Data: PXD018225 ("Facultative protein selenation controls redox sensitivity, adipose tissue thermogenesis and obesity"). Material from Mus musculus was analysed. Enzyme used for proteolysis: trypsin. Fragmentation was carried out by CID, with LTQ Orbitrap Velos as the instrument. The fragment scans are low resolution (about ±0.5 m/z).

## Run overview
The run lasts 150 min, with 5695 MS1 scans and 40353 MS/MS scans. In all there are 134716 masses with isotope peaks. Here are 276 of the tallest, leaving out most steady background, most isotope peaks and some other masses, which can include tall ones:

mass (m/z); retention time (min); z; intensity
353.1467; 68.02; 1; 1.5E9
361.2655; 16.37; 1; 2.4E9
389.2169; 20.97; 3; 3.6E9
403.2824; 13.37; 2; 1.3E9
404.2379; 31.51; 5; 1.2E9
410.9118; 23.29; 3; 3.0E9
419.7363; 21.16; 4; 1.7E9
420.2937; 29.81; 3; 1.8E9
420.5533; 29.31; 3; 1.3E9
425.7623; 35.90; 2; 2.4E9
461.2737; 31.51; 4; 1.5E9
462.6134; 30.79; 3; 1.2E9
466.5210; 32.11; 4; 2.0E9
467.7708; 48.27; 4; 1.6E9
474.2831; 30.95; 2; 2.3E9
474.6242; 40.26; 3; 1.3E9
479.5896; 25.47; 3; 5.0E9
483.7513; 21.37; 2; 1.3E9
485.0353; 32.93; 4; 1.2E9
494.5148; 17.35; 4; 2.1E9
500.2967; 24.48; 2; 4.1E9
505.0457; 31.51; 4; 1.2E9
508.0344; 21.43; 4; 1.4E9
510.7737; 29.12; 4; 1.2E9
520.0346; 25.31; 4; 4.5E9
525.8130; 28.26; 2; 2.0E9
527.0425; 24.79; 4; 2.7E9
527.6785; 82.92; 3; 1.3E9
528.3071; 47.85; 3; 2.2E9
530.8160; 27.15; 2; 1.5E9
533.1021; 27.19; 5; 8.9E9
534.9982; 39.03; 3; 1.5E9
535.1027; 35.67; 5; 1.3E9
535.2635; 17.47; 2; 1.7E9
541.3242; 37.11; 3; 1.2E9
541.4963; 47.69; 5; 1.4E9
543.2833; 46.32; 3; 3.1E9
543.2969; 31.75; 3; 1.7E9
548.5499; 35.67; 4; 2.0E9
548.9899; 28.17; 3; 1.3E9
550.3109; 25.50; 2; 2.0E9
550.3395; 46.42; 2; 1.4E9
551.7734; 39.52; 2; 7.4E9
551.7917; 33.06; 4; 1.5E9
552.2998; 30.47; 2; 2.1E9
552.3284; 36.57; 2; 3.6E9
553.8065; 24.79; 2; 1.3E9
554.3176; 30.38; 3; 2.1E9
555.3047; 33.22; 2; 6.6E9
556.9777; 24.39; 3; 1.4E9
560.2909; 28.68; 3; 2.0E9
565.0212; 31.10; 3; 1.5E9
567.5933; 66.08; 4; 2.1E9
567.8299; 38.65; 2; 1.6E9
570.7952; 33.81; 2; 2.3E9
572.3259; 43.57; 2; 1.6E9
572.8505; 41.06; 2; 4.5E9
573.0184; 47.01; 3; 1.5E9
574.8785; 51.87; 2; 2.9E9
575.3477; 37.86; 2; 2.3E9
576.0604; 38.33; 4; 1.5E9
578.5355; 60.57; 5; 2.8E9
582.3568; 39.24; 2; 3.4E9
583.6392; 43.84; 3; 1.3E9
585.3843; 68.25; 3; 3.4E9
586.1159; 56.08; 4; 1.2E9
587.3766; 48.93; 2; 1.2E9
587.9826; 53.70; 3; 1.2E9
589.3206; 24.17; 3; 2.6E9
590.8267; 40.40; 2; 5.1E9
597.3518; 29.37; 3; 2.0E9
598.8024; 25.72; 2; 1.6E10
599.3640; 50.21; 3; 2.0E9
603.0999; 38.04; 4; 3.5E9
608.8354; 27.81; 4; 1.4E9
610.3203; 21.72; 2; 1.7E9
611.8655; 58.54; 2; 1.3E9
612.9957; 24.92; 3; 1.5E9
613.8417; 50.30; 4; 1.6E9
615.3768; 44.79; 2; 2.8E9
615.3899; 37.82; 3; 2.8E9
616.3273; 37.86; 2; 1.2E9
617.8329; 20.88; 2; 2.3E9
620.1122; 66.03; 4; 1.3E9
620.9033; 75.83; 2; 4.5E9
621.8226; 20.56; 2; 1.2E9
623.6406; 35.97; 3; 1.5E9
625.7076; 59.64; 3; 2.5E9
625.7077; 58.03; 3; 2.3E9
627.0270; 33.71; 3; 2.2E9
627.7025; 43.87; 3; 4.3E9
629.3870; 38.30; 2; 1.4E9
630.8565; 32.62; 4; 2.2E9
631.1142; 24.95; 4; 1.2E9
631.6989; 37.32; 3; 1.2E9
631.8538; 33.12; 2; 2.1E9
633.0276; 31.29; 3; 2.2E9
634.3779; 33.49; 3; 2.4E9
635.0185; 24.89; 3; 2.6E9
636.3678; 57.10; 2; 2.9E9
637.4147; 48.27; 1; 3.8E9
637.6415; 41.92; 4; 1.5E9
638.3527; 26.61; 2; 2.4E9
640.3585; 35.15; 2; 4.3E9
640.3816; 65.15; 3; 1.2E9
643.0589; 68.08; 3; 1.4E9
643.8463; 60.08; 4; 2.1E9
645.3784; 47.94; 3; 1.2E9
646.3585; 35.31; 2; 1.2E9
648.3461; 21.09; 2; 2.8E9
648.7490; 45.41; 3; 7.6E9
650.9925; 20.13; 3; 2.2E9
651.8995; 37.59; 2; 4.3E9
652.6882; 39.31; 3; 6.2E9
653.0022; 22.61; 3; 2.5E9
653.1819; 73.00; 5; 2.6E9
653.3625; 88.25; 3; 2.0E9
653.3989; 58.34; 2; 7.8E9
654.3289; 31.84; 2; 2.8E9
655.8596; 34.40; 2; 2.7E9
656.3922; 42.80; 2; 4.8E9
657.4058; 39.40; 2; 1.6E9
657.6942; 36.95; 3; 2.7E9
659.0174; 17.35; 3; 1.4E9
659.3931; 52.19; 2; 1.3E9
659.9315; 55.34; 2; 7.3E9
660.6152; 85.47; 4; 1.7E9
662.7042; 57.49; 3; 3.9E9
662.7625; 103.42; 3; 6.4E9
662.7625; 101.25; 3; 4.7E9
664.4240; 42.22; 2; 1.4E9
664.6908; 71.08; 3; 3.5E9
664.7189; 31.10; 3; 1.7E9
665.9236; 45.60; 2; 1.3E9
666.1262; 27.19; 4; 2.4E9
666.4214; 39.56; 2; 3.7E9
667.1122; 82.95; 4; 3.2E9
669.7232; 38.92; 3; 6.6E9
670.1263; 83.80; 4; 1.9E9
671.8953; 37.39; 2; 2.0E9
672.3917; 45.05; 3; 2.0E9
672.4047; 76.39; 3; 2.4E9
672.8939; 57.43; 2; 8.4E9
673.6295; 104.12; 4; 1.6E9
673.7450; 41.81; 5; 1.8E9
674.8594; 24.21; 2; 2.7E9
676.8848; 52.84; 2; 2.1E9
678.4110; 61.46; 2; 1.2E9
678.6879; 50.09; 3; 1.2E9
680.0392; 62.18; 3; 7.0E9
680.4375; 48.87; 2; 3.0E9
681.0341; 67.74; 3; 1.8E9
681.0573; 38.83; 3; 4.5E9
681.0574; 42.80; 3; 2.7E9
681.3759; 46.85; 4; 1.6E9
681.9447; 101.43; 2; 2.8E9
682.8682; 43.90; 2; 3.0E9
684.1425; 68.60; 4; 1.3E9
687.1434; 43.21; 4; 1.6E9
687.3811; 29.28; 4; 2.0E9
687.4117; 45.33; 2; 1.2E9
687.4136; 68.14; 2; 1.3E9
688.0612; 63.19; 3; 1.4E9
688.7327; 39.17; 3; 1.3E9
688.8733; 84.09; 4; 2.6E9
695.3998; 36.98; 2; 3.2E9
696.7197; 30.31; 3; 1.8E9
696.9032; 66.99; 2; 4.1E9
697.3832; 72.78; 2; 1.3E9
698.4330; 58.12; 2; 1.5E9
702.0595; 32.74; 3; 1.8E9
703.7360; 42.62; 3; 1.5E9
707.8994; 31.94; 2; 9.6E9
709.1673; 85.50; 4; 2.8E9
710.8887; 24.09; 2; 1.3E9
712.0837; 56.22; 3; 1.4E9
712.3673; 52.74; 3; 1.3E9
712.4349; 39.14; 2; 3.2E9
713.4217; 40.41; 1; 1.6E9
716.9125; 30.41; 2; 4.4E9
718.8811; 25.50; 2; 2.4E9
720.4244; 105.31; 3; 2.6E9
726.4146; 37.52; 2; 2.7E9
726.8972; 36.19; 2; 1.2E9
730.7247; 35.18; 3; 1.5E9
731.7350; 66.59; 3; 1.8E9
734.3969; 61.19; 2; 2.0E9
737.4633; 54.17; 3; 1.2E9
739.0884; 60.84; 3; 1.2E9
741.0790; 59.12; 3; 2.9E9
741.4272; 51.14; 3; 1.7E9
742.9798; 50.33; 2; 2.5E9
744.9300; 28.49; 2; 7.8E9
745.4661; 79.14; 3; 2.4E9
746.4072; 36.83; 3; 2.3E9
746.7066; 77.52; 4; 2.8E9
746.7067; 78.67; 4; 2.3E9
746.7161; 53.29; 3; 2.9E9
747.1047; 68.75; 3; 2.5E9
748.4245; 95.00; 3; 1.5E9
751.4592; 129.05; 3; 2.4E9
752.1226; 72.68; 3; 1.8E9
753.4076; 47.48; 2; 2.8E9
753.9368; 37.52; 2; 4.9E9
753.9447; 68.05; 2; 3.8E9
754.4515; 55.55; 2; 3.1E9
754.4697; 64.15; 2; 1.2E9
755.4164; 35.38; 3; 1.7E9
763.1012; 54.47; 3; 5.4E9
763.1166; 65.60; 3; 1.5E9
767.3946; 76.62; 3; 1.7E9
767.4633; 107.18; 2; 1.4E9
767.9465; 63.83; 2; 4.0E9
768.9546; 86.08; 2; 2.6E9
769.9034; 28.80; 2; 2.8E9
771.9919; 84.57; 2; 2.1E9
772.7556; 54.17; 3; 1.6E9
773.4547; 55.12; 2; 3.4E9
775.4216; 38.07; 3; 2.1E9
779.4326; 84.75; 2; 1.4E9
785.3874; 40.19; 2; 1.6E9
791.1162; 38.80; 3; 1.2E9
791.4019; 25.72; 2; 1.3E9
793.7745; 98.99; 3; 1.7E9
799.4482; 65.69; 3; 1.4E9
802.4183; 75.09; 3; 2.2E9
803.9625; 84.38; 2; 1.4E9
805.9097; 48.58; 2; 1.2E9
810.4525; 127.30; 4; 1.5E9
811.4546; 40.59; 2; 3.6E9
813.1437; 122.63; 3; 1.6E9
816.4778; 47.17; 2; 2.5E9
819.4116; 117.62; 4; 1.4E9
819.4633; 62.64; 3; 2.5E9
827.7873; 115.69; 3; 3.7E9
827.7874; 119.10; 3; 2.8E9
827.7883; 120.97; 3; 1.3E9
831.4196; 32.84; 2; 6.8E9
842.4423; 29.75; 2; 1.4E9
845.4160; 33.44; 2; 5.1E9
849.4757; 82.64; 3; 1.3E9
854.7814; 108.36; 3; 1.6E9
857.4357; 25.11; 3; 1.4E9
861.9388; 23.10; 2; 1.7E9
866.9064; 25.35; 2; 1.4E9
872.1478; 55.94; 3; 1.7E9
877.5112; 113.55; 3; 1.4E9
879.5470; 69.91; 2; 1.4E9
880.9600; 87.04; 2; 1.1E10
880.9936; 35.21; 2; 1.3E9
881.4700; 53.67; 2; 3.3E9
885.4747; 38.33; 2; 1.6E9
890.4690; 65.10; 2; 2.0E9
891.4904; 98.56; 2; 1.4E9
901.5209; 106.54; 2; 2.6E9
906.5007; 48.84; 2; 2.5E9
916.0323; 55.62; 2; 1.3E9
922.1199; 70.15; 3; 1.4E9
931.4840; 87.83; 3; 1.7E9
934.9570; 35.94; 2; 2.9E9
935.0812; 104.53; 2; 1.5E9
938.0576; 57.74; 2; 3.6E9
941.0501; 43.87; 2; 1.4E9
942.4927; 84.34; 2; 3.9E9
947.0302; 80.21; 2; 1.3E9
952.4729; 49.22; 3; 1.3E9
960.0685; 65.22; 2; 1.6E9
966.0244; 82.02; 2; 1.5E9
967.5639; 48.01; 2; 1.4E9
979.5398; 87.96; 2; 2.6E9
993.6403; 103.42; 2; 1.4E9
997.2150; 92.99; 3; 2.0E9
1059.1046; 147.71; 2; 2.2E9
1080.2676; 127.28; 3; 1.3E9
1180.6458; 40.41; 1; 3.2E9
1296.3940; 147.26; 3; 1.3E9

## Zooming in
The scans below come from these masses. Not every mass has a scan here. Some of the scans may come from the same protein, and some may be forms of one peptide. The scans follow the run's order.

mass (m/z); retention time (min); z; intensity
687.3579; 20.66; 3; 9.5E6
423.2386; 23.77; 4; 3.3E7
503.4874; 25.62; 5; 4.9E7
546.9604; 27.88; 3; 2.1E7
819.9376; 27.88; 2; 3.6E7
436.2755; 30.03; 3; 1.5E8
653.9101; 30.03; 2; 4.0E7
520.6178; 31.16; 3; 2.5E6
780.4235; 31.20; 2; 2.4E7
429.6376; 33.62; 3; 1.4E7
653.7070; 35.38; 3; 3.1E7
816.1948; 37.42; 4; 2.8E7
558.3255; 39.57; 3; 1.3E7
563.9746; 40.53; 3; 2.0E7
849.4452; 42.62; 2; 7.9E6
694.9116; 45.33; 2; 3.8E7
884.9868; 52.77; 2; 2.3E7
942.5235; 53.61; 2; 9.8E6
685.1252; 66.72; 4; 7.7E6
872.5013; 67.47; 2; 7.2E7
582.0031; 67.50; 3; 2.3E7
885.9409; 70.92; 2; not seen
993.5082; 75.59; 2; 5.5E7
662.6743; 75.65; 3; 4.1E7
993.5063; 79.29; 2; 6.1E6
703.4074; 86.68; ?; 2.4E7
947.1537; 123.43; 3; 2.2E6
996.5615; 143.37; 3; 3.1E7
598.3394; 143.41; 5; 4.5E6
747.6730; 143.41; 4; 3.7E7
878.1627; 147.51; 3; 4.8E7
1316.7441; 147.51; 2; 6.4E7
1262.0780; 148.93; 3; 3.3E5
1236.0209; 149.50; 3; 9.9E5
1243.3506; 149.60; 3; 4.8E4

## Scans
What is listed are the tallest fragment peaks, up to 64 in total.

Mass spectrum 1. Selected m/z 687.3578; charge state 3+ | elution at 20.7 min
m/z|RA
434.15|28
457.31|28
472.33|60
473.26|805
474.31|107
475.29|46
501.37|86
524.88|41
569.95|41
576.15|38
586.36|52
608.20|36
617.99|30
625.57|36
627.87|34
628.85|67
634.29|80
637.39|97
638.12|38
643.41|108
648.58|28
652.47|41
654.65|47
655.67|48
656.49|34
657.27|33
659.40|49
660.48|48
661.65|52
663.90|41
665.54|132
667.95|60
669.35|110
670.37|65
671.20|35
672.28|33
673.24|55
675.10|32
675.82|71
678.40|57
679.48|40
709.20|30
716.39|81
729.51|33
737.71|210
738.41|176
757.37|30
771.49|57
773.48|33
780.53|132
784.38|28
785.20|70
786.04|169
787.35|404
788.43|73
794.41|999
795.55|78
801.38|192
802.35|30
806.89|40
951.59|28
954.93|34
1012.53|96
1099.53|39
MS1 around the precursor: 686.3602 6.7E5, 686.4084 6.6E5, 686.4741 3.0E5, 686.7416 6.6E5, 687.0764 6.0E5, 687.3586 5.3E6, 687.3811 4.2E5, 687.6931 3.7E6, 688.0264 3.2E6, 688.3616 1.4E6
Best match: [+229.1629]-NQDEAPQSGM[+15.9949]NGLPK[+229.1629]
Reliability: 99%
Source protein: Sarcoplasmic/endoplasmic reticulum calcium ATPase regulator ARLN (Arln, Q99M08)
Fragment assignments:
y2: 473.26
y2 M+1: 474.31
y8²⁺: 524.88
y3: 586.36
y10²⁺: 637.39
y4: 643.41
b4: 716.39
y12²⁺ or b12²⁺: 737.71
b5: 787.35
b5 M+1: 788.43
b13²⁺: 794.41
b7: 1012.53
b8: 1099.53

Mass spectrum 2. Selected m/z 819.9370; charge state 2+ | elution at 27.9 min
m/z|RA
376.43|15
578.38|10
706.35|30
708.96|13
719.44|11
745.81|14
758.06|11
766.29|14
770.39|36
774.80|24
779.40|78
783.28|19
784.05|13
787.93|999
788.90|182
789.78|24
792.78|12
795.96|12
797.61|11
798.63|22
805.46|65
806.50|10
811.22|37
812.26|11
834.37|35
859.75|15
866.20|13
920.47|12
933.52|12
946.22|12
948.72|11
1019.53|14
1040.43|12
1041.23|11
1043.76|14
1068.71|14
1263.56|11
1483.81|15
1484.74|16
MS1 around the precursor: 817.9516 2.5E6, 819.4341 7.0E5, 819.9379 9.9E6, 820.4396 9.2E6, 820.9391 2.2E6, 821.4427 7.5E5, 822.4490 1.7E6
Best match: [+229.1629]-NM[+15.9949]EVDVQAMK[+229.1629]
Reliability: 99%
Source protein: Sphingosine-1-phosphate lyase 1 (Sgpl1, Q8R0X7)
Fragment assignments:
y3: 578.38
y4: 706.35
y5: 805.46
y5 M+1: 806.50
b5: 834.37
b9: 1263.56

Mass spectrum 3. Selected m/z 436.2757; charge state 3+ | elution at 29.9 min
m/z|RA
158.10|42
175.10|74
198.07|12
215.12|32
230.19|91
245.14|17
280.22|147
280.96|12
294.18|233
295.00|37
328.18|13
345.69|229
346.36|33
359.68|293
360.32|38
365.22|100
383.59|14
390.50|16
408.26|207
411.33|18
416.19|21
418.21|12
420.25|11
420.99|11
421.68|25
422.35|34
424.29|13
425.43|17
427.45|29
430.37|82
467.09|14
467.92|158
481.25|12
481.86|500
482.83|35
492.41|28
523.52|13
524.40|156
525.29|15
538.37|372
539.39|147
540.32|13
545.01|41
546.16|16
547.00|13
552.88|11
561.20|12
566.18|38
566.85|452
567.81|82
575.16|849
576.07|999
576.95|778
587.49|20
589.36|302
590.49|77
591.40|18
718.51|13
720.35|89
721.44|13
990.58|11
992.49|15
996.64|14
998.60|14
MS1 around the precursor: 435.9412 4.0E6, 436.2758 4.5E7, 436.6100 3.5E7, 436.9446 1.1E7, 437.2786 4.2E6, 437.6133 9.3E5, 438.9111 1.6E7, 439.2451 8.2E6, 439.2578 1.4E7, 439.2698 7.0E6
Best match: [+229.1629]-K[+229.1629]MPFIGR
Reliability: 99%
Source protein: Sphingosine-1-phosphate lyase 1 (Sgpl1, Q8R0X7)
Fragment assignments:
y1-NH3: 158.10
y1: 175.10
y2-NH3: 215.12
b1²⁺: 294.18
b2²⁺: 359.68
b3²⁺: 408.26
precursor-H2O³⁺: 430.37
b4²⁺: 481.86
y4: 492.41
b5²⁺: 538.37
b6²⁺: 566.85
y5: 589.36
y5 M+1: 590.49
y6: 720.35
y6 M+1: 721.44

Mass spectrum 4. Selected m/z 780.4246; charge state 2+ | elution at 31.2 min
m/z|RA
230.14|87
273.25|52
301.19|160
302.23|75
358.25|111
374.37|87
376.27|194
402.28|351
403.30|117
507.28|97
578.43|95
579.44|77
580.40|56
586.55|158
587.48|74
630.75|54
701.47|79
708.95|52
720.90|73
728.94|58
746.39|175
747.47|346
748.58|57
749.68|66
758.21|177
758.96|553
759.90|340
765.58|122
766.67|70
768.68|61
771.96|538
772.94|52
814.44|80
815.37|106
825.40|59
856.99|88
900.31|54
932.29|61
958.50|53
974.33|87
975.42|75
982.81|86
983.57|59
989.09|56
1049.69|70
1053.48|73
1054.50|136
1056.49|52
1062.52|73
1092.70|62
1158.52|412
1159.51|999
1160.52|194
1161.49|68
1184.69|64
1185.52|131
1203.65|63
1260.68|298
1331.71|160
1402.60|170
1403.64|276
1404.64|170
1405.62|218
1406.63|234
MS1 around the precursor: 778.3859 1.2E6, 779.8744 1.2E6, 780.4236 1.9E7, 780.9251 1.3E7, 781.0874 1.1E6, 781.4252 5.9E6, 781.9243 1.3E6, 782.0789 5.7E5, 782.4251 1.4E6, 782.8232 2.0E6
Best match: [+229.1629]-ATPSC[+125.0477]PAAMK[+229.1629]
Reliability: 99%
Source protein: Transmembrane protein 214 (Tmem214, Q8BM55)
Fragment assignments:
a1: 273.25
b1: 301.19
y1-H2O: 358.25
y1: 376.27
b2: 402.28
b2 M+1: 403.30
y2: 507.28
y3: 578.43
y5: 746.39
b5: 814.44
b8: 1053.48
y8: 1158.52
b9: 1184.69

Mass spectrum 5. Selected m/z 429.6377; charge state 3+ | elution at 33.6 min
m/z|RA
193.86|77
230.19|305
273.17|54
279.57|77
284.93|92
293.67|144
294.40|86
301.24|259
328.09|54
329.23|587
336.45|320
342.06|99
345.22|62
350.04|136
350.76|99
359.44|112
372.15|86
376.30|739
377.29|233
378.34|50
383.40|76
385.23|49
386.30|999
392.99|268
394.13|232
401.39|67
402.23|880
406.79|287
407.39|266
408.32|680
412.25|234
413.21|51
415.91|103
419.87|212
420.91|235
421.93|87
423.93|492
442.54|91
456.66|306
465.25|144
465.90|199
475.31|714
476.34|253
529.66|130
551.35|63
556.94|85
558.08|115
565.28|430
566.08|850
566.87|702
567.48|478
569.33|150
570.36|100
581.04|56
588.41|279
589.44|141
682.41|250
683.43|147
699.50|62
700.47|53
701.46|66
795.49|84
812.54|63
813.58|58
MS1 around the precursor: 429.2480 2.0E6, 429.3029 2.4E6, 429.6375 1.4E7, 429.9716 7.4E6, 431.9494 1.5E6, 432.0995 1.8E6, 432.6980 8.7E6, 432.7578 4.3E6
Best match: [+229.1629]-RLSILVK[+229.1629]
Reliability: 98%
Source protein: Small ribosomal subunit protein uS10m (Mrps10, Q80ZK0)
Fragment assignments:
b1²⁺: 193.86
b3²⁺: 293.67
y1: 376.30
y1 M+1: 377.29
b1: 386.30
b5²⁺: 406.79
precursor-H2O³⁺: 423.93
b6²⁺: 456.66
y2: 475.31
y2 M+1: 476.34
b3-NH3: 569.33
y3: 588.41
y3 M+1: 589.44
b4: 699.50
y4: 701.46
b5: 812.54

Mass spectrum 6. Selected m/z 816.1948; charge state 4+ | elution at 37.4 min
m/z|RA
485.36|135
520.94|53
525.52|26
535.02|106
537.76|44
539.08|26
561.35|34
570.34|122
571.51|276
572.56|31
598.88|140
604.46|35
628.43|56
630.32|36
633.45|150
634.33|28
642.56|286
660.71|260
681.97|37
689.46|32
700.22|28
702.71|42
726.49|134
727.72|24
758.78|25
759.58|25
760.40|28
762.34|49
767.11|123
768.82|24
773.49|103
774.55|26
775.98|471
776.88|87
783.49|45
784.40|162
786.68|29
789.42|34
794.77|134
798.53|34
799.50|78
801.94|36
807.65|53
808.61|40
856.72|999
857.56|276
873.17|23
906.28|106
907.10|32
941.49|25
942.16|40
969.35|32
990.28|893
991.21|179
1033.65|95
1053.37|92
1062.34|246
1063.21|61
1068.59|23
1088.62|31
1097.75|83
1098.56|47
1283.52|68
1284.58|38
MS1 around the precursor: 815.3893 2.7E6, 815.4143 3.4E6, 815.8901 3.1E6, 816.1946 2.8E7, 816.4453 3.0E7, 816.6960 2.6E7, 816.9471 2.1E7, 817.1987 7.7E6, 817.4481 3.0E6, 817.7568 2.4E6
Best match: [+229.1629]-SHVEDGDVAGSPAVPPAEQDPMK[+229.1629]LK[+229.1629]
Reliability: 99%
Source protein: Ribosome-binding protein 1 (Rrbp1, Q99PL5)
Fragment assignments:
b7²⁺: 485.36
b8²⁺: 535.02
b9²⁺: 570.34
b10²⁺: 598.88
b11²⁺: 642.56
y14³⁺: 660.71
b13²⁺: 726.49
b14-H2O²⁺: 767.11
b14²⁺: 775.98
y11²⁺: 856.72
b16²⁺: 873.17
y12²⁺: 906.28
b7: 969.35
y14²⁺: 990.28
y15²⁺: 1033.65
y16²⁺: 1062.34
b8: 1068.59
y17²⁺: 1097.75
b11: 1283.52
b11 M+1: 1284.58

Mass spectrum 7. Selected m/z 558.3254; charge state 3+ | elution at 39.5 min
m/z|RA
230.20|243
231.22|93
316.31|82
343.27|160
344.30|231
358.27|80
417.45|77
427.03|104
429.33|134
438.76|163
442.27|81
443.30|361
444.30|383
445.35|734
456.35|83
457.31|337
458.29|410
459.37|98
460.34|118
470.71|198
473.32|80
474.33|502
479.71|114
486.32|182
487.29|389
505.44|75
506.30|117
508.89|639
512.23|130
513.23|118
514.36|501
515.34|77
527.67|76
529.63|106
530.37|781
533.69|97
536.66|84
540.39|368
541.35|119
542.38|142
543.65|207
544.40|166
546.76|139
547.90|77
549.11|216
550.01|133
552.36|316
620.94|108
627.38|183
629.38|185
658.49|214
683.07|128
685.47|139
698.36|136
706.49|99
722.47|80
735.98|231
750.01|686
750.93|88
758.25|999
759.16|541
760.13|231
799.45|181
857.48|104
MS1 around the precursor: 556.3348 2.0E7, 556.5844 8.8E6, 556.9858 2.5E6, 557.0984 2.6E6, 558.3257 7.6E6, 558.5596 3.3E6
Best match: [+229.1629]-QALSEVTAALRER
Reliability: 99%
Source protein: Stromal interaction molecule 1 (Stim1, P70302)
Fragment assignments:
b2 or b6²⁺: 429.33
y3-H2O: 442.27
y8²⁺: 458.29
y3: 460.34
b7²⁺: 479.71
a3: 514.36
b3: 542.38
precursor-H2O³⁺: 552.36
y5-NH3: 627.38
b4: 629.38
y12²⁺: 658.49
b11²⁺: 685.47
b12²⁺: 750.01
b5: 758.25
b5 M+1: 759.16
b6: 857.48

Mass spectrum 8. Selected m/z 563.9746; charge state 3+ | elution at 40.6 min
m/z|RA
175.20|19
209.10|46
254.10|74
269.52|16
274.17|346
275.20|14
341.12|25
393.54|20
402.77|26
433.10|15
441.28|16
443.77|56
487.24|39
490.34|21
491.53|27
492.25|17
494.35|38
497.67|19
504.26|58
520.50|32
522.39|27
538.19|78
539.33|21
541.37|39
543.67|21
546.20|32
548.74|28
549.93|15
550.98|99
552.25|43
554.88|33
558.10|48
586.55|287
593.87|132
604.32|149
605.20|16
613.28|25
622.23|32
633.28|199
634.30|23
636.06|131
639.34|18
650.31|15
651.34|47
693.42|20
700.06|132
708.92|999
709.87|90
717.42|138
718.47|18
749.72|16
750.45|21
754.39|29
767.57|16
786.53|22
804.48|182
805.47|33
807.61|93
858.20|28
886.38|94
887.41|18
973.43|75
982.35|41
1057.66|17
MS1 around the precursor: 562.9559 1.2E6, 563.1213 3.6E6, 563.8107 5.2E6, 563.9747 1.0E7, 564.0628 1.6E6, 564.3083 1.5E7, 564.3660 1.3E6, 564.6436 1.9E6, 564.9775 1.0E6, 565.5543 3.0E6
Best match: [+229.1629]-M[+15.9949]INLSVPGTIDER
Reliability: 35%
Close rivals: none of these 65%
Source protein: Plastin-3 (Pls3, Q3UKB1), if the peptide is right
Fragment assignments:
y9²⁺: 487.24
b2: 490.34
b3: 604.32
b3 M+1: 605.20
y5: 633.28
y5 M+1: 634.30
b4: 717.42
b4 M+1: 718.47
b5: 804.48
b5 M+1: 805.47
y8: 886.38
y8 M+1: 887.41
y9: 973.43

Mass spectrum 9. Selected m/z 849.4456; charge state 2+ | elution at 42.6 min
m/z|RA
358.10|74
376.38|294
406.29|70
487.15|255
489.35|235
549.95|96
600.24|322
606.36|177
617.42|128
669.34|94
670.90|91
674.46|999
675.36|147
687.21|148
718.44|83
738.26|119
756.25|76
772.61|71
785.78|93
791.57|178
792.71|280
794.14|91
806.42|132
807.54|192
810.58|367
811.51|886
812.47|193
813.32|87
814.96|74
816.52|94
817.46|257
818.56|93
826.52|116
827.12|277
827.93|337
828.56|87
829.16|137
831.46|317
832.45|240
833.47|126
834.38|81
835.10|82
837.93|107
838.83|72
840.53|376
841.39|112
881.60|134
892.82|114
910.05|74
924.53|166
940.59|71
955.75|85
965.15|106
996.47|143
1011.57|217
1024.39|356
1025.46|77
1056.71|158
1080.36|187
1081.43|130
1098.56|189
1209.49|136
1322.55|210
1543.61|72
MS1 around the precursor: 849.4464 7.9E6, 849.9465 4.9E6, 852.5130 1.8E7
Best match: C[+125.0477]EELSSLHGQLK[+229.1629]
Reliability: 99%
Source protein: Ribosome-binding protein 1 (Rrbp1, Q99PL5)
Fragment assignments:
b2: 358.10
y1: 376.38
b3: 487.15
y2: 489.35
y8²⁺: 549.95
b4: 600.24
y9²⁺: 606.36
y3: 617.42
y10²⁺: 670.90
y4: 674.46
y4 M+1: 675.36
b5: 687.21
b6-H2O: 756.25
y5: 811.51
y5 M+1: 812.47
precursor-H2O²⁺: 840.53
y6: 924.53
a8: 996.47
y7: 1011.57
b8: 1024.39
b8 M+1: 1025.46
y8: 1098.56
b10: 1209.49
b11: 1322.55

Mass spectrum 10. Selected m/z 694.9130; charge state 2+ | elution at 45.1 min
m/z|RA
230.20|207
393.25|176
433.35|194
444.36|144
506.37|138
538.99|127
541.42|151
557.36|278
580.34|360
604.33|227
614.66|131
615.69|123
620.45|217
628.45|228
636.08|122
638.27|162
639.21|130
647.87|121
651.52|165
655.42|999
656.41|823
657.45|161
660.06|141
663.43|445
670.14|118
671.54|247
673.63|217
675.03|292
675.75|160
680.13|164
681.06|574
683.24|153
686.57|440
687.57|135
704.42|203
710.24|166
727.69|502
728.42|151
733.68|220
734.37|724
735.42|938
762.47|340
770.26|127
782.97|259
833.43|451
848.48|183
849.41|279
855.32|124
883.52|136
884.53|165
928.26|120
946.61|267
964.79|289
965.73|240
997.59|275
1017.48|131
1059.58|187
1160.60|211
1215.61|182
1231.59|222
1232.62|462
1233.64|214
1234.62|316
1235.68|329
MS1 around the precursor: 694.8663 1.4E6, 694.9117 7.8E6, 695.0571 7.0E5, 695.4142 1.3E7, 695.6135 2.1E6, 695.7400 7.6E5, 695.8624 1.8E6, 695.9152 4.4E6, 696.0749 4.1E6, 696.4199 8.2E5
Best match: [+229.1629]-YLLDNPAVVR
Reliability: 99%
Source protein: Electron transfer flavoprotein beta subunit lysine methyltransferase (Etfbkmt, Q80ZM3)
Fragment assignments:
b1: 393.25
y4: 444.36
b2: 506.37
y5: 541.42
y6: 655.42
b4: 734.37
y7: 770.26
b5: 848.48
y8: 883.52

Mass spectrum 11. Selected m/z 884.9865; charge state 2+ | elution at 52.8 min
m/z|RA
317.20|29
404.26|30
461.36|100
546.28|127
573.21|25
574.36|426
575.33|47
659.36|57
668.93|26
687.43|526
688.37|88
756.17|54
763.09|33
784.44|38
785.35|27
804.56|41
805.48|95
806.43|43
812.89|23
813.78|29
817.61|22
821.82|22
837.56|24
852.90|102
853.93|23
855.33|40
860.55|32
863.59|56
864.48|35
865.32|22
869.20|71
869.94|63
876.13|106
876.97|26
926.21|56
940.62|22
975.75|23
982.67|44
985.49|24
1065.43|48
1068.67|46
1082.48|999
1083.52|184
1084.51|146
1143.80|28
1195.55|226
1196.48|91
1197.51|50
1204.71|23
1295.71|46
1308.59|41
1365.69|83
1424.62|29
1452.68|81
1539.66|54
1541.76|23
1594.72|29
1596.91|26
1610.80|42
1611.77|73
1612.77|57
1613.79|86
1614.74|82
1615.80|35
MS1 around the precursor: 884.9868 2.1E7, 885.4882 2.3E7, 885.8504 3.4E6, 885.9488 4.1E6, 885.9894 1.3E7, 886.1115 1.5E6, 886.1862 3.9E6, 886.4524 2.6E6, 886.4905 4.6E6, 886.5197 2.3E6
Best match: [+229.1629]-SSGLLPVGQQVC[+125.0477]AR
Reliability: 99%
Source protein: Transmembrane protein 214 (Tmem214, Q8BM55)
Fragment assignments:
b1: 317.20
b2: 404.26
b3: 461.36
a4: 546.28
y4: 573.21
b4: 574.36
b4 M+1: 575.33
a5: 659.36
b5: 687.43
b5 M+1: 688.37
b6: 784.44
precursor-H2O²⁺: 876.13
b8: 940.62
y8: 985.49
y9-NH3: 1065.43
b9: 1068.67
y9: 1082.48
y9 M+1: 1083.52
y10: 1195.55
y10 M+1: 1196.48
b11: 1295.71
y11: 1308.59
y12: 1365.69
y13: 1452.68
b13: 1594.72

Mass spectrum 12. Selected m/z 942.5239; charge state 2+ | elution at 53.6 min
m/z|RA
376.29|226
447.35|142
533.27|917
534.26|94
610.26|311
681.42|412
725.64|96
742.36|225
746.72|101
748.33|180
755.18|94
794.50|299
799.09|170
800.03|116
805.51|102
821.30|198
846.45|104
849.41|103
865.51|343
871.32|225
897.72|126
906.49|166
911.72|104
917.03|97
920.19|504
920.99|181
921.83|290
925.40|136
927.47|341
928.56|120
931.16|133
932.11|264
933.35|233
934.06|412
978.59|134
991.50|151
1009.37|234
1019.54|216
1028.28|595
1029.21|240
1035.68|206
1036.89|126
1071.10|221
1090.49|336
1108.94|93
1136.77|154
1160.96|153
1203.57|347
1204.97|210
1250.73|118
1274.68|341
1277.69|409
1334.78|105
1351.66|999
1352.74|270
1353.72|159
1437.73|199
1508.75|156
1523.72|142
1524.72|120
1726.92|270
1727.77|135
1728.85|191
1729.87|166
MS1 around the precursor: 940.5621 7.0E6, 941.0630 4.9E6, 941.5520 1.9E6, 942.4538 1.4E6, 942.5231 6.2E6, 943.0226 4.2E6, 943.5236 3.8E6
Best match: [+229.1629]-MGDTNTGLALAYAK[+229.1629]
Reliability: 99%
Source protein: von Willebrand factor A domain-containing protein 1 (Vwa1, Q8R2Z5)
Fragment assignments:
y1: 376.29
y2: 447.35
b3: 533.27
b3 M+1: 534.26
y3: 610.26
y4: 681.42
b5: 748.33
y5: 794.50
a6: 821.30
b6: 849.41
y6: 865.51
b7: 906.49
y7: 978.59
a8: 991.50
b8: 1019.54
y8: 1035.68
b9: 1090.49
y9: 1136.77
b10: 1203.57
y10: 1250.73
b11: 1274.68
y11-NH3: 1334.78
y11: 1351.66
y11 M+1: 1352.74
b12: 1437.73
b13: 1508.75
y13: 1523.72
y13 M+1: 1524.72

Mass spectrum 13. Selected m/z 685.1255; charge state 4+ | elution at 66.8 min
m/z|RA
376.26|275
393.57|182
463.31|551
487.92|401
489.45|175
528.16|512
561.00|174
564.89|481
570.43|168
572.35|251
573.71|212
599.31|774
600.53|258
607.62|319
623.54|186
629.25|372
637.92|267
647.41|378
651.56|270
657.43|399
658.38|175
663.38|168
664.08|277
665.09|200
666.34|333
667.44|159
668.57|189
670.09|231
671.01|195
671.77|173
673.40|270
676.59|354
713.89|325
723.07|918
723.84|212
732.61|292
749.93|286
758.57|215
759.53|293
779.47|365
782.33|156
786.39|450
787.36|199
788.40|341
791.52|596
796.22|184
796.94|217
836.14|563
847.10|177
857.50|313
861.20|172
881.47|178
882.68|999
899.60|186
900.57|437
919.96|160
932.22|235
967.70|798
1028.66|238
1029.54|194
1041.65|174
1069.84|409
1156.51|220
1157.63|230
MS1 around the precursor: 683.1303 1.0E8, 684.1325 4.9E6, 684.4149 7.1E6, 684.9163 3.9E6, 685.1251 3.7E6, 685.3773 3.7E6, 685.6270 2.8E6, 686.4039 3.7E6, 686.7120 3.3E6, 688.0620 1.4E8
Best match: [+229.1629]-DAVSALLEQHGLQGDVAFGHSK[+229.1629]
Reliability: 99%
Source protein: Unconventional myosin-Ig (Myo1g, Q5SUA5)
Fragment assignments:
y1: 376.26
y2: 463.31
y7²⁺: 487.92
y13³⁺: 528.16
y10²⁺: 637.92
b10²⁺: 647.41
y16³⁺: 651.56
y4: 657.43
y4 M+1: 658.38
b5: 673.40
y12²⁺: 723.07
b12²⁺: 732.61
b6: 786.39
b6 M+1: 787.36
b21³⁺: 788.40
y13²⁺: 791.52
b7-H2O: 881.47
b15²⁺: 882.68
b7: 899.60
y15²⁺: 919.96
b16²⁺: 932.22
b17²⁺: 967.70
b8: 1028.66
b8 M+1: 1029.54
b19²⁺: 1069.84
b9: 1156.51

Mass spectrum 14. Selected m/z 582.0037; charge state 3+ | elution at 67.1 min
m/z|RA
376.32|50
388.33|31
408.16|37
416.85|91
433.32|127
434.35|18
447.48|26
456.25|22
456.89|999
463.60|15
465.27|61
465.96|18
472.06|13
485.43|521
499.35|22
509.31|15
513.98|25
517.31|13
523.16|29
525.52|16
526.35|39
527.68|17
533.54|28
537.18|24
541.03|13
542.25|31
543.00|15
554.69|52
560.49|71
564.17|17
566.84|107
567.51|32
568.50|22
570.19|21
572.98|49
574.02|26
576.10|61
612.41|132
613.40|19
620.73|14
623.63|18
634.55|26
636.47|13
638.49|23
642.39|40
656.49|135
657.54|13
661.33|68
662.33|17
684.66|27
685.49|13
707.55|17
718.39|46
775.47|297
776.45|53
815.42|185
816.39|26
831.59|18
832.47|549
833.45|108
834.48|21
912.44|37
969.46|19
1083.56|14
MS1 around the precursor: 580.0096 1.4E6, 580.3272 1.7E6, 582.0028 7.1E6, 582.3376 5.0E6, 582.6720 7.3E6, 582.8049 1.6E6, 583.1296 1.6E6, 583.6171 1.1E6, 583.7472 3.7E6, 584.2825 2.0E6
Best match: [+229.1629]-GVLLYGPPGC[+125.0477]GK[+229.1629]
Reliability: 99%
Source protein: Outer mitochondrial transmembrane helix translocase (Atad1, Q9D5T0)
Fragment assignments:
y1: 376.32
b6²⁺: 416.85
y2: 433.32
y2 M+1: 434.35
y6²⁺: 456.89
b7²⁺: 465.27
y7²⁺: 485.43
b3: 499.35
b8²⁺: 513.98
y8²⁺: 566.84
b4: 612.41
b4 M+1: 613.40
b10²⁺: 656.49
y3: 661.33
y3 M+1: 662.33
y4: 718.39
b5: 775.47
b5 M+1: 776.45
y5: 815.42
y5 M+1: 816.39
b6: 832.47
b6 M+1: 833.45
y6: 912.44
y7: 969.46

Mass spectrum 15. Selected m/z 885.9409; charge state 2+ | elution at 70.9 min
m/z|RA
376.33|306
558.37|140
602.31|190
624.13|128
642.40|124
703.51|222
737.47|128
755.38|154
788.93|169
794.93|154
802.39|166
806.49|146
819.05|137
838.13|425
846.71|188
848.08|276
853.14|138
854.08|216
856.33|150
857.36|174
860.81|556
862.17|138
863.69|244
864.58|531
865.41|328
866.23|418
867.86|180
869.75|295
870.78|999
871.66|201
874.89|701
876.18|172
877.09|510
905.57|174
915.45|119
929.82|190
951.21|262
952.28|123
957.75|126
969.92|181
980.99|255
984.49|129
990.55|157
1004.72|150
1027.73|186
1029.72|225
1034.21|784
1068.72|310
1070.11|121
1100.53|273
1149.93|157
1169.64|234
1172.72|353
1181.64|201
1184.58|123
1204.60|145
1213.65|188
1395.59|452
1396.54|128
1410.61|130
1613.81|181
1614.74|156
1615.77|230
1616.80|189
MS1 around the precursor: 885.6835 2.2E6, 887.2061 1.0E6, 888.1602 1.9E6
Best match: [+229.1629]-MGC[+125.0477]GMAEFVDK[+229.1629]
Reliability: 98%
Source protein: Squalene synthase (Fdft1, P53798)
Fragment assignments:
y1: 376.33
b4: 703.51
y4: 737.47
y5: 866.23
precursor-H2O²⁺: 877.09
b6: 905.57
b7: 1034.21
y7: 1068.72
b8: 1181.64
b10: 1395.59
b10 M+1: 1396.54
y10: 1410.61

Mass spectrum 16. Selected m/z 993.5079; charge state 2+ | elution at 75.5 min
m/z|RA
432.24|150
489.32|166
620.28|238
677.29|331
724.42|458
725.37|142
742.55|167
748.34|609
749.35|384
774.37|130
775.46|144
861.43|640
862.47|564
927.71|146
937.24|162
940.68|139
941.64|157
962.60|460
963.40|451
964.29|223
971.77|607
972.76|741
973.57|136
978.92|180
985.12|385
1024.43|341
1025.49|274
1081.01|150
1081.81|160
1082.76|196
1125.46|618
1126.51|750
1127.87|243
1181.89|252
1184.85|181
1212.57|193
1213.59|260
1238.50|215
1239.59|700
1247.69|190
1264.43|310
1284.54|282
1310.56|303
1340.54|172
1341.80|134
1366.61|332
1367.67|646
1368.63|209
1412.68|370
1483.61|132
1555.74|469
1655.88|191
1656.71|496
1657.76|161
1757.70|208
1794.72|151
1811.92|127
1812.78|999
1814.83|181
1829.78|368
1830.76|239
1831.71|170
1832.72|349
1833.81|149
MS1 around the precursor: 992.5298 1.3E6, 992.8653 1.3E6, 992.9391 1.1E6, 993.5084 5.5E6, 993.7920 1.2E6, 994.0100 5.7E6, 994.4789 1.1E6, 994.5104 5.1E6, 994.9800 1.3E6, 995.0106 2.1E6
Best match: [+229.1629]-TTGMGAIYGMAQATIDR
Reliability: 99%
Source protein: Sphingosine-1-phosphate lyase 1 (Sgpl1, Q8R0X7)
Fragment assignments:
b2: 432.24
b3: 489.32
b4: 620.28
b5: 677.29
b6: 748.34
b6 M+1: 749.35
y7: 774.37
b7: 861.43
y9: 962.60
b8: 1024.43
b8 M+1: 1025.49
y10: 1125.46
b10: 1212.57
y11: 1238.50
y13: 1366.61
y16: 1655.88
b16-NH3: 1794.72
b16: 1811.92

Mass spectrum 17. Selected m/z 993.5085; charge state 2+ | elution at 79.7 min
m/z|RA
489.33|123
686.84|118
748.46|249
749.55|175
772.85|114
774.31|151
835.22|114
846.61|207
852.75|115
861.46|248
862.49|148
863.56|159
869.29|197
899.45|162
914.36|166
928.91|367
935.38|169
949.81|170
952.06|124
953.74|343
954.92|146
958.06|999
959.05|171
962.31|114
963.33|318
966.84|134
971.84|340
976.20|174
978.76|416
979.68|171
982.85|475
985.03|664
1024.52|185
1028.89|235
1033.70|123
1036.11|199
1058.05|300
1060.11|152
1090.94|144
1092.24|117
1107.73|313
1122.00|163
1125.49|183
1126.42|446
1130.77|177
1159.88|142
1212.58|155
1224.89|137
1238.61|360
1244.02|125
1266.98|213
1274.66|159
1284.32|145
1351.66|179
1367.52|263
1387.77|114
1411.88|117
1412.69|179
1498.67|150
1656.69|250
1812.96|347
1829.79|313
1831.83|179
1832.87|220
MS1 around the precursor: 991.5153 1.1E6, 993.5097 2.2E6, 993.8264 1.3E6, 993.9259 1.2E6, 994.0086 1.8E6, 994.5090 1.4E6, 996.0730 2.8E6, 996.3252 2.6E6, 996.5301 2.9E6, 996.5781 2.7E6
Same precursor as scan 16, but 4 min later. Recurring here: that scan's b6, b7, b8, b10, y7, y9, y10 and y11.
Best match: [+229.1629]-TTGMGAIYGMAQATIDR
Reliability: 90%
Source protein: Sphingosine-1-phosphate lyase 1 (Sgpl1, Q8R0X7)
Fragment assignments:
b3: 489.33
b6: 748.46
y7: 774.31
b7: 861.46
b7 M+1: 862.49
y9: 962.31
b8: 1024.52
y10: 1125.49
b10: 1212.58
y11: 1238.61
b12: 1411.88

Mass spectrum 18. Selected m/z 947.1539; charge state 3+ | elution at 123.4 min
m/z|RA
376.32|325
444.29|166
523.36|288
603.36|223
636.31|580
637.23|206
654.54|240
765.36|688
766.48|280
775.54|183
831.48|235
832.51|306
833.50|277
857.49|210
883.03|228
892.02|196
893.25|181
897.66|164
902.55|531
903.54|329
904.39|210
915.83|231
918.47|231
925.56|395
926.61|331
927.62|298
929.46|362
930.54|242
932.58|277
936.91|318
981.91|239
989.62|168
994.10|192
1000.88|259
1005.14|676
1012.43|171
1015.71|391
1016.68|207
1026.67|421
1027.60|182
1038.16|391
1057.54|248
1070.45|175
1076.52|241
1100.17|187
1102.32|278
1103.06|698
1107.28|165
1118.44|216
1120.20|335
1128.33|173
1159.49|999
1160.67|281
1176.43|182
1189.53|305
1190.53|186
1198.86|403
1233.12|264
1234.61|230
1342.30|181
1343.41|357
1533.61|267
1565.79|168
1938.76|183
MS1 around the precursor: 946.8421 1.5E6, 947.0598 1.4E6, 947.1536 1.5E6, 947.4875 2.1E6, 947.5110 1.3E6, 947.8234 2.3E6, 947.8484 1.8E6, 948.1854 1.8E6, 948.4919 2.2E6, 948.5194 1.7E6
Best match: [+229.1629]-VDLNSNGFIC[+125.0477]DYELHELFK[+229.1629]
Reliability: 99%
Source protein: Plastin-3 (Pls3, Q3UKB1)
Fragment assignments:
y1: 376.32
b2: 444.29
y2: 523.36
y3: 636.31
y3 M+1: 637.23
y8²⁺ or b4-NH3: 654.54
y4: 765.36
y4 M+1: 766.48
y5: 902.55
y5 M+1: 903.54
b7: 929.46
b7 M+1: 930.54
y6: 1015.71
y6 M+1: 1016.68
b15²⁺: 1038.16
b8: 1076.52
b16²⁺: 1102.32
b17²⁺: 1159.49
b9: 1189.53
b9 M+1: 1190.53
y17²⁺: 1198.86

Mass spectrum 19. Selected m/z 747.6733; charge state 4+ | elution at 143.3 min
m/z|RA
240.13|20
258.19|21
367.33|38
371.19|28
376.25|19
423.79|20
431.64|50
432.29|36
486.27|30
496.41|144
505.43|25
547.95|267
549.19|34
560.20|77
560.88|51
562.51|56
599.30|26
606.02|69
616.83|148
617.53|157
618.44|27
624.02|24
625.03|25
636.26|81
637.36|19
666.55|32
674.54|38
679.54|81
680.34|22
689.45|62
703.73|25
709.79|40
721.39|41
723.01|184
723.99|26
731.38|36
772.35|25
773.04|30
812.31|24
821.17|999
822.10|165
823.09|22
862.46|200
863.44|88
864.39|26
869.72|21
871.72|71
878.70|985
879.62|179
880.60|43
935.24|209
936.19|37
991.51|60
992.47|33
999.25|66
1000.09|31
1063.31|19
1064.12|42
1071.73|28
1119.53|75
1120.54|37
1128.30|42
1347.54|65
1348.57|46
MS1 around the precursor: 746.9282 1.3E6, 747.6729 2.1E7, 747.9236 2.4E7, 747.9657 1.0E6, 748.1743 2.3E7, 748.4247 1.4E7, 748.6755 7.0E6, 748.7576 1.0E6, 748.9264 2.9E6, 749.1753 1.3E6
Best match: [+229.1629]-MGMSIIEQLDPVSFSNYLK[+229.1629]K[+229.1629]
Reliability: 99%
Source protein: Protein MEMO1 (Memo1, Q91VH6)
Fragment assignments:
y2²⁺: 367.33
y1: 376.25
b7²⁺ or y4-H2O²⁺: 496.41
y4²⁺: 505.43
y10³⁺: 547.95
b9²⁺: 616.83
b4: 636.26
b4 M+1: 637.36
y7²⁺: 679.54
a5: 721.39
b11²⁺ or y8²⁺: 723.01
b5-H2O: 731.38
y10²⁺: 821.17
b6: 862.46
b6 M+1: 863.44
y11²⁺: 878.70
y12²⁺: 935.24
b7: 991.51
b7 M+1: 992.47
y13²⁺: 999.25
b8: 1119.53
b8 M+1: 1120.54
b10: 1347.54
b10 M+1: 1348.57

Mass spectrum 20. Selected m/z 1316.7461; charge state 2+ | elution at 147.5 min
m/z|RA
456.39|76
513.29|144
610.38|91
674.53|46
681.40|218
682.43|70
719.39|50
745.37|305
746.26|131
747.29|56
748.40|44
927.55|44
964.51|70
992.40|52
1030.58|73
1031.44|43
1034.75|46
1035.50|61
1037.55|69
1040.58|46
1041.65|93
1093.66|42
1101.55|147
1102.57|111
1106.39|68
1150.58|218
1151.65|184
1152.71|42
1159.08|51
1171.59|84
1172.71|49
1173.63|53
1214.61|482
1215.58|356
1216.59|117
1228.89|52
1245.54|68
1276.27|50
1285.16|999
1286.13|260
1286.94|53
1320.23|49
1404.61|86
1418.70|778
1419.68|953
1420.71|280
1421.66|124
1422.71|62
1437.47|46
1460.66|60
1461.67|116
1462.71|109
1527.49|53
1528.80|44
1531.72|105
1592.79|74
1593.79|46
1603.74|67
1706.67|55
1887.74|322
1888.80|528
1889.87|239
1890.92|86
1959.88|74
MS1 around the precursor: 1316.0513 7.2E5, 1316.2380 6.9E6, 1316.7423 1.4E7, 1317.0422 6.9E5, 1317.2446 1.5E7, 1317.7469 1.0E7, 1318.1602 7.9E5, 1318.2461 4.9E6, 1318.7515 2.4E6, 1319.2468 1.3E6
Best match: [+229.1629]-ILM[+15.9949]AAPGMAIPPFIMNTLEK[+229.1629]
Reliability: 90%
Source protein: Sideroflexin-1 (Sfxn1, Q99JR1)
Fragment assignments:
b2: 456.39
b4: 674.53
y4: 719.39
b5: 745.37
b5 M+1: 746.26
y6: 964.51
b8: 1030.58
b8 M+1: 1031.44
b9: 1101.55
b9 M+1: 1102.57
b10: 1214.61
b10 M+1: 1215.58
y10: 1418.70
y11: 1531.72
y15: 1887.74

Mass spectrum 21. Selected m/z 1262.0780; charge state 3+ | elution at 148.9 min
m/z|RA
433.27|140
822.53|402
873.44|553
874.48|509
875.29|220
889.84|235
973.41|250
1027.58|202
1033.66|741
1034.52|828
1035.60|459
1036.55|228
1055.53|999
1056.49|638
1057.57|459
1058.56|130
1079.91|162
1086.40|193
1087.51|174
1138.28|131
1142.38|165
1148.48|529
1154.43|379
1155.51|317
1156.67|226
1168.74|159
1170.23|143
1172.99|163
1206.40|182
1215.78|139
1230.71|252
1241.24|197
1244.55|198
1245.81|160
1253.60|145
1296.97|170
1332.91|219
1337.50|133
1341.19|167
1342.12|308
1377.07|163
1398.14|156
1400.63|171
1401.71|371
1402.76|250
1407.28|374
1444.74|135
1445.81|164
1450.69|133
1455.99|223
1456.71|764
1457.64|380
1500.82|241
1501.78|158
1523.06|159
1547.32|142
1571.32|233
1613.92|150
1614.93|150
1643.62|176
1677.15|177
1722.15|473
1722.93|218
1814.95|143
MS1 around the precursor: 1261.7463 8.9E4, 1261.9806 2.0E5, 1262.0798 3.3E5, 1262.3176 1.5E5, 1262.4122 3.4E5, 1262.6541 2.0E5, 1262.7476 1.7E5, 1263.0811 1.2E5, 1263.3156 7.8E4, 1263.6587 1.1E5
Best match: [+229.1629]-LPPNVVAIPDVVQAATGADILVFVVPHQFIGK[+229.1629] as its M+1 isotope
Reliability: 70%
Close rivals: [+229.1629]-LPPNVVAIPDVVQAATGADILVFVVPHQ[+0.9840]FIGK[+229.1629] 10%; none of these 20%
Source protein: Glycerol-3-phosphate dehydrogenase [NAD(+)], cytoplasmic (Gpd1, P13707), if the peptide is right
Fragment assignments (top candidate):
y2: 433.27
b8: 1033.66
y7: 1055.53
y7 M+1: 1056.49
b20²⁺: 1086.40
y8: 1154.43
y8 M+1: 1155.51
b10: 1245.81
y9: 1253.60
y10: 1400.63
b16: 1814.95

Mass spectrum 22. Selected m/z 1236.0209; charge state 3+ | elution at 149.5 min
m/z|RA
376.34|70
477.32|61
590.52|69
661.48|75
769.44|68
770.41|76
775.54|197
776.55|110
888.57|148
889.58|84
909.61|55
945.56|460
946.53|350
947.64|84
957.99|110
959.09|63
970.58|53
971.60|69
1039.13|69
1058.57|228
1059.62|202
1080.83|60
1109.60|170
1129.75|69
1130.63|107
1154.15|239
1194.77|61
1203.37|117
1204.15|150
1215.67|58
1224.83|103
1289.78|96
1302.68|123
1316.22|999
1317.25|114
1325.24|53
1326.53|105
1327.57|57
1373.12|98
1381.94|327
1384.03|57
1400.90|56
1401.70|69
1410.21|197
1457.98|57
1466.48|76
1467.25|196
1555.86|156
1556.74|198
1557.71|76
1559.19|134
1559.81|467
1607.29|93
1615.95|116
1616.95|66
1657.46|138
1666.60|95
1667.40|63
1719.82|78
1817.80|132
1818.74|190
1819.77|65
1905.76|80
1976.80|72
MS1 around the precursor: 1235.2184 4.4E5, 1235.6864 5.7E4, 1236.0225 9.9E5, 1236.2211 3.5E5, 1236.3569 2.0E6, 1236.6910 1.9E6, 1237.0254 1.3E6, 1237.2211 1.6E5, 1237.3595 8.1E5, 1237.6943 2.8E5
Best match: [+229.1629]-SGDAPLTVNELGTAYVSATTGAVATALGLNALTK[+229.1629]
Reliability: 99%
Source protein: Sideroflexin-1 (Sfxn1, Q99JR1)
Fragment assignments:
y1: 376.34
y2: 477.32
y3: 590.52
y4: 661.48
b6: 770.41
y5: 775.54
y5 M+1: 776.55
y6: 888.57
y6 M+1: 889.58
b16²⁺: 909.61
y7: 945.56
y7 M+1: 946.53
b8: 970.58
b19²⁺: 1039.13
y8: 1058.57
b20-H2O²⁺: 1080.83
y9: 1129.75
b23²⁺: 1203.37
y25-H2O²⁺: 1302.68
b11: 1326.53
b11 M+1: 1327.57
y12: 1400.90
b28²⁺: 1410.21
b29²⁺: 1466.48
b14: 1555.86
b31²⁺: 1559.19
b16: 1817.80

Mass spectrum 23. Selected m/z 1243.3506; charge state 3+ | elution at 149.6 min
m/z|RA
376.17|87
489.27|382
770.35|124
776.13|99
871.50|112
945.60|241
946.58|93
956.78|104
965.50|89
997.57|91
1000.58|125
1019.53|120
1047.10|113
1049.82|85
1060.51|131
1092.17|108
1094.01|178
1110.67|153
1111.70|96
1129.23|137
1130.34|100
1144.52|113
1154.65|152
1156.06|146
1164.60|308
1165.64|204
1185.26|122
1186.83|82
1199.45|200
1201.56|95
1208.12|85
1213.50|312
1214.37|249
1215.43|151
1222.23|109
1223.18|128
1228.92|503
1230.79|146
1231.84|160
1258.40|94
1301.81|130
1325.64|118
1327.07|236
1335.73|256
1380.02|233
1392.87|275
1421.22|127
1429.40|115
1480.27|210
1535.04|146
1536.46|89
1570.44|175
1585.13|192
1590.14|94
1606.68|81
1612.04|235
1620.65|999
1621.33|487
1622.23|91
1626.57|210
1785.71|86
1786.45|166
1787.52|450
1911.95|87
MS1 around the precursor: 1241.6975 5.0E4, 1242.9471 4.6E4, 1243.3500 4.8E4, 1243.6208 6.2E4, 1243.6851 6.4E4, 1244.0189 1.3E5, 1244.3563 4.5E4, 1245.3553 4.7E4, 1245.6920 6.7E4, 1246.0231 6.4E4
Best match: no peptide assigned

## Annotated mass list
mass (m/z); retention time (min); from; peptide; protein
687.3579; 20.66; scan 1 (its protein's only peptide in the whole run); [+229.1629]-NQDEAPQSGM[+15.9949]NGLPK[+229.1629]; Arln (rests on one peptide)
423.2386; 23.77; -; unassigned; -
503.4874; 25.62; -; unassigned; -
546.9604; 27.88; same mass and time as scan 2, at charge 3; [+229.1629]-NM[+15.9949]EVDVQAMK[+229.1629]; Sgpl1
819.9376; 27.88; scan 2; [+229.1629]-NM[+15.9949]EVDVQAMK[+229.1629]; Sgpl1
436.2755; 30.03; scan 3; [+229.1629]-K[+229.1629]MPFIGR; Sgpl1
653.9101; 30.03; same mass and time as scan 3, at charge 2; [+229.1629]-K[+229.1629]MPFIGR; Sgpl1
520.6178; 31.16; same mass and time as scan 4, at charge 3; [+229.1629]-ATPSC[+125.0477]PAAMK[+229.1629]; Tmem214
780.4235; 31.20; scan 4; [+229.1629]-ATPSC[+125.0477]PAAMK[+229.1629]; Tmem214
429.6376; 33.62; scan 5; [+229.1629]-RLSILVK[+229.1629]; Mrps10
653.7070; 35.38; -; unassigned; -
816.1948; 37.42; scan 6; [+229.1629]-SHVEDGDVAGSPAVPPAEQDPMK[+229.1629]LK[+229.1629]; Rrbp1
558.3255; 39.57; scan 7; [+229.1629]-QALSEVTAALRER; Stim1
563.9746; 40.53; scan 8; [+229.1629]-M[+15.9949]INLSVPGTIDER (only a guess); Pls3, if the peptide is right
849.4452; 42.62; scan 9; C[+125.0477]EELSSLHGQLK[+229.1629]; Rrbp1
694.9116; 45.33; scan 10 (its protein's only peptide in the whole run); [+229.1629]-YLLDNPAVVR; Etfbkmt (rests on one peptide)
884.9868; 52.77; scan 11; [+229.1629]-SSGLLPVGQQVC[+125.0477]AR; Tmem214
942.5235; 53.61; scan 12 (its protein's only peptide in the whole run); [+229.1629]-MGDTNTGLALAYAK[+229.1629]; Vwa1 (rests on one peptide)
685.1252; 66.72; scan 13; [+229.1629]-DAVSALLEQHGLQGDVAFGHSK[+229.1629]; Myo1g
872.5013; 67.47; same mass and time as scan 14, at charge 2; [+229.1629]-GVLLYGPPGC[+125.0477]GK[+229.1629]; Atad1
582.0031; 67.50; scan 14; [+229.1629]-GVLLYGPPGC[+125.0477]GK[+229.1629]; Atad1
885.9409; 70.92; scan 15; [+229.1629]-MGC[+125.0477]GMAEFVDK[+229.1629]; Fdft1
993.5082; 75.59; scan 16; [+229.1629]-TTGMGAIYGMAQATIDR; Sgpl1
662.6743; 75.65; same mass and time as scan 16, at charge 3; [+229.1629]-TTGMGAIYGMAQATIDR; Sgpl1
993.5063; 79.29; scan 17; [+229.1629]-TTGMGAIYGMAQATIDR; Sgpl1
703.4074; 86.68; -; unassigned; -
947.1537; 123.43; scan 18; [+229.1629]-VDLNSNGFIC[+125.0477]DYELHELFK[+229.1629]; Pls3
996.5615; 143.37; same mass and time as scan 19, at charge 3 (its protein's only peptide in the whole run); [+229.1629]-MGMSIIEQLDPVSFSNYLK[+229.1629]K[+229.1629]; Memo1 (rests on one peptide)
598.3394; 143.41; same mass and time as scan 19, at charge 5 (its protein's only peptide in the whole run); [+229.1629]-MGMSIIEQLDPVSFSNYLK[+229.1629]K[+229.1629]; Memo1 (rests on one peptide)
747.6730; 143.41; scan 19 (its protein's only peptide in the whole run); [+229.1629]-MGMSIIEQLDPVSFSNYLK[+229.1629]K[+229.1629]; Memo1 (rests on one peptide)
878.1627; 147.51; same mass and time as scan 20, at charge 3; [+229.1629]-ILM[+15.9949]AAPGMAIPPFIMNTLEK[+229.1629]; Sfxn1
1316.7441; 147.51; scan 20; [+229.1629]-ILM[+15.9949]AAPGMAIPPFIMNTLEK[+229.1629]; Sfxn1
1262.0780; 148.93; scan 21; [+229.1629]-LPPNVVAIPDVVQAATGADILVFVVPHQFIGK[+229.1629] as its M+1 isotope (uncertain); Gpd1, if the peptide is right
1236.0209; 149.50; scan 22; [+229.1629]-SGDAPLTVNELGTAYVSATTGAVATALGLNALTK[+229.1629]; Sfxn1
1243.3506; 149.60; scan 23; unassigned; -

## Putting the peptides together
- Scans 2, 3, 16 and 17: 3 peptides of Sphingosine-1-phosphate lyase 1 (Sgpl1, Q8R0X7). These scans cover residues 80-86, 264-273 and 519-535 of its 568 residues.
- Scans 4 and 11: 2 peptides of Transmembrane protein 214 (Tmem214, Q8BM55). These scans cover residues 373-382 and 518-531 of its 687 residues.
- Scans 6 and 9: 2 peptides of Ribosome-binding protein 1 (Rrbp1, Q99PL5). These scans cover residues 1136-1147 and 1462-1486 of its 1605 residues.
- Scans 20 and 22: 2 peptides of Sideroflexin-1 (Sfxn1, Q99JR1). These scans cover residues 137-170 and 234-253 of its 322 residues.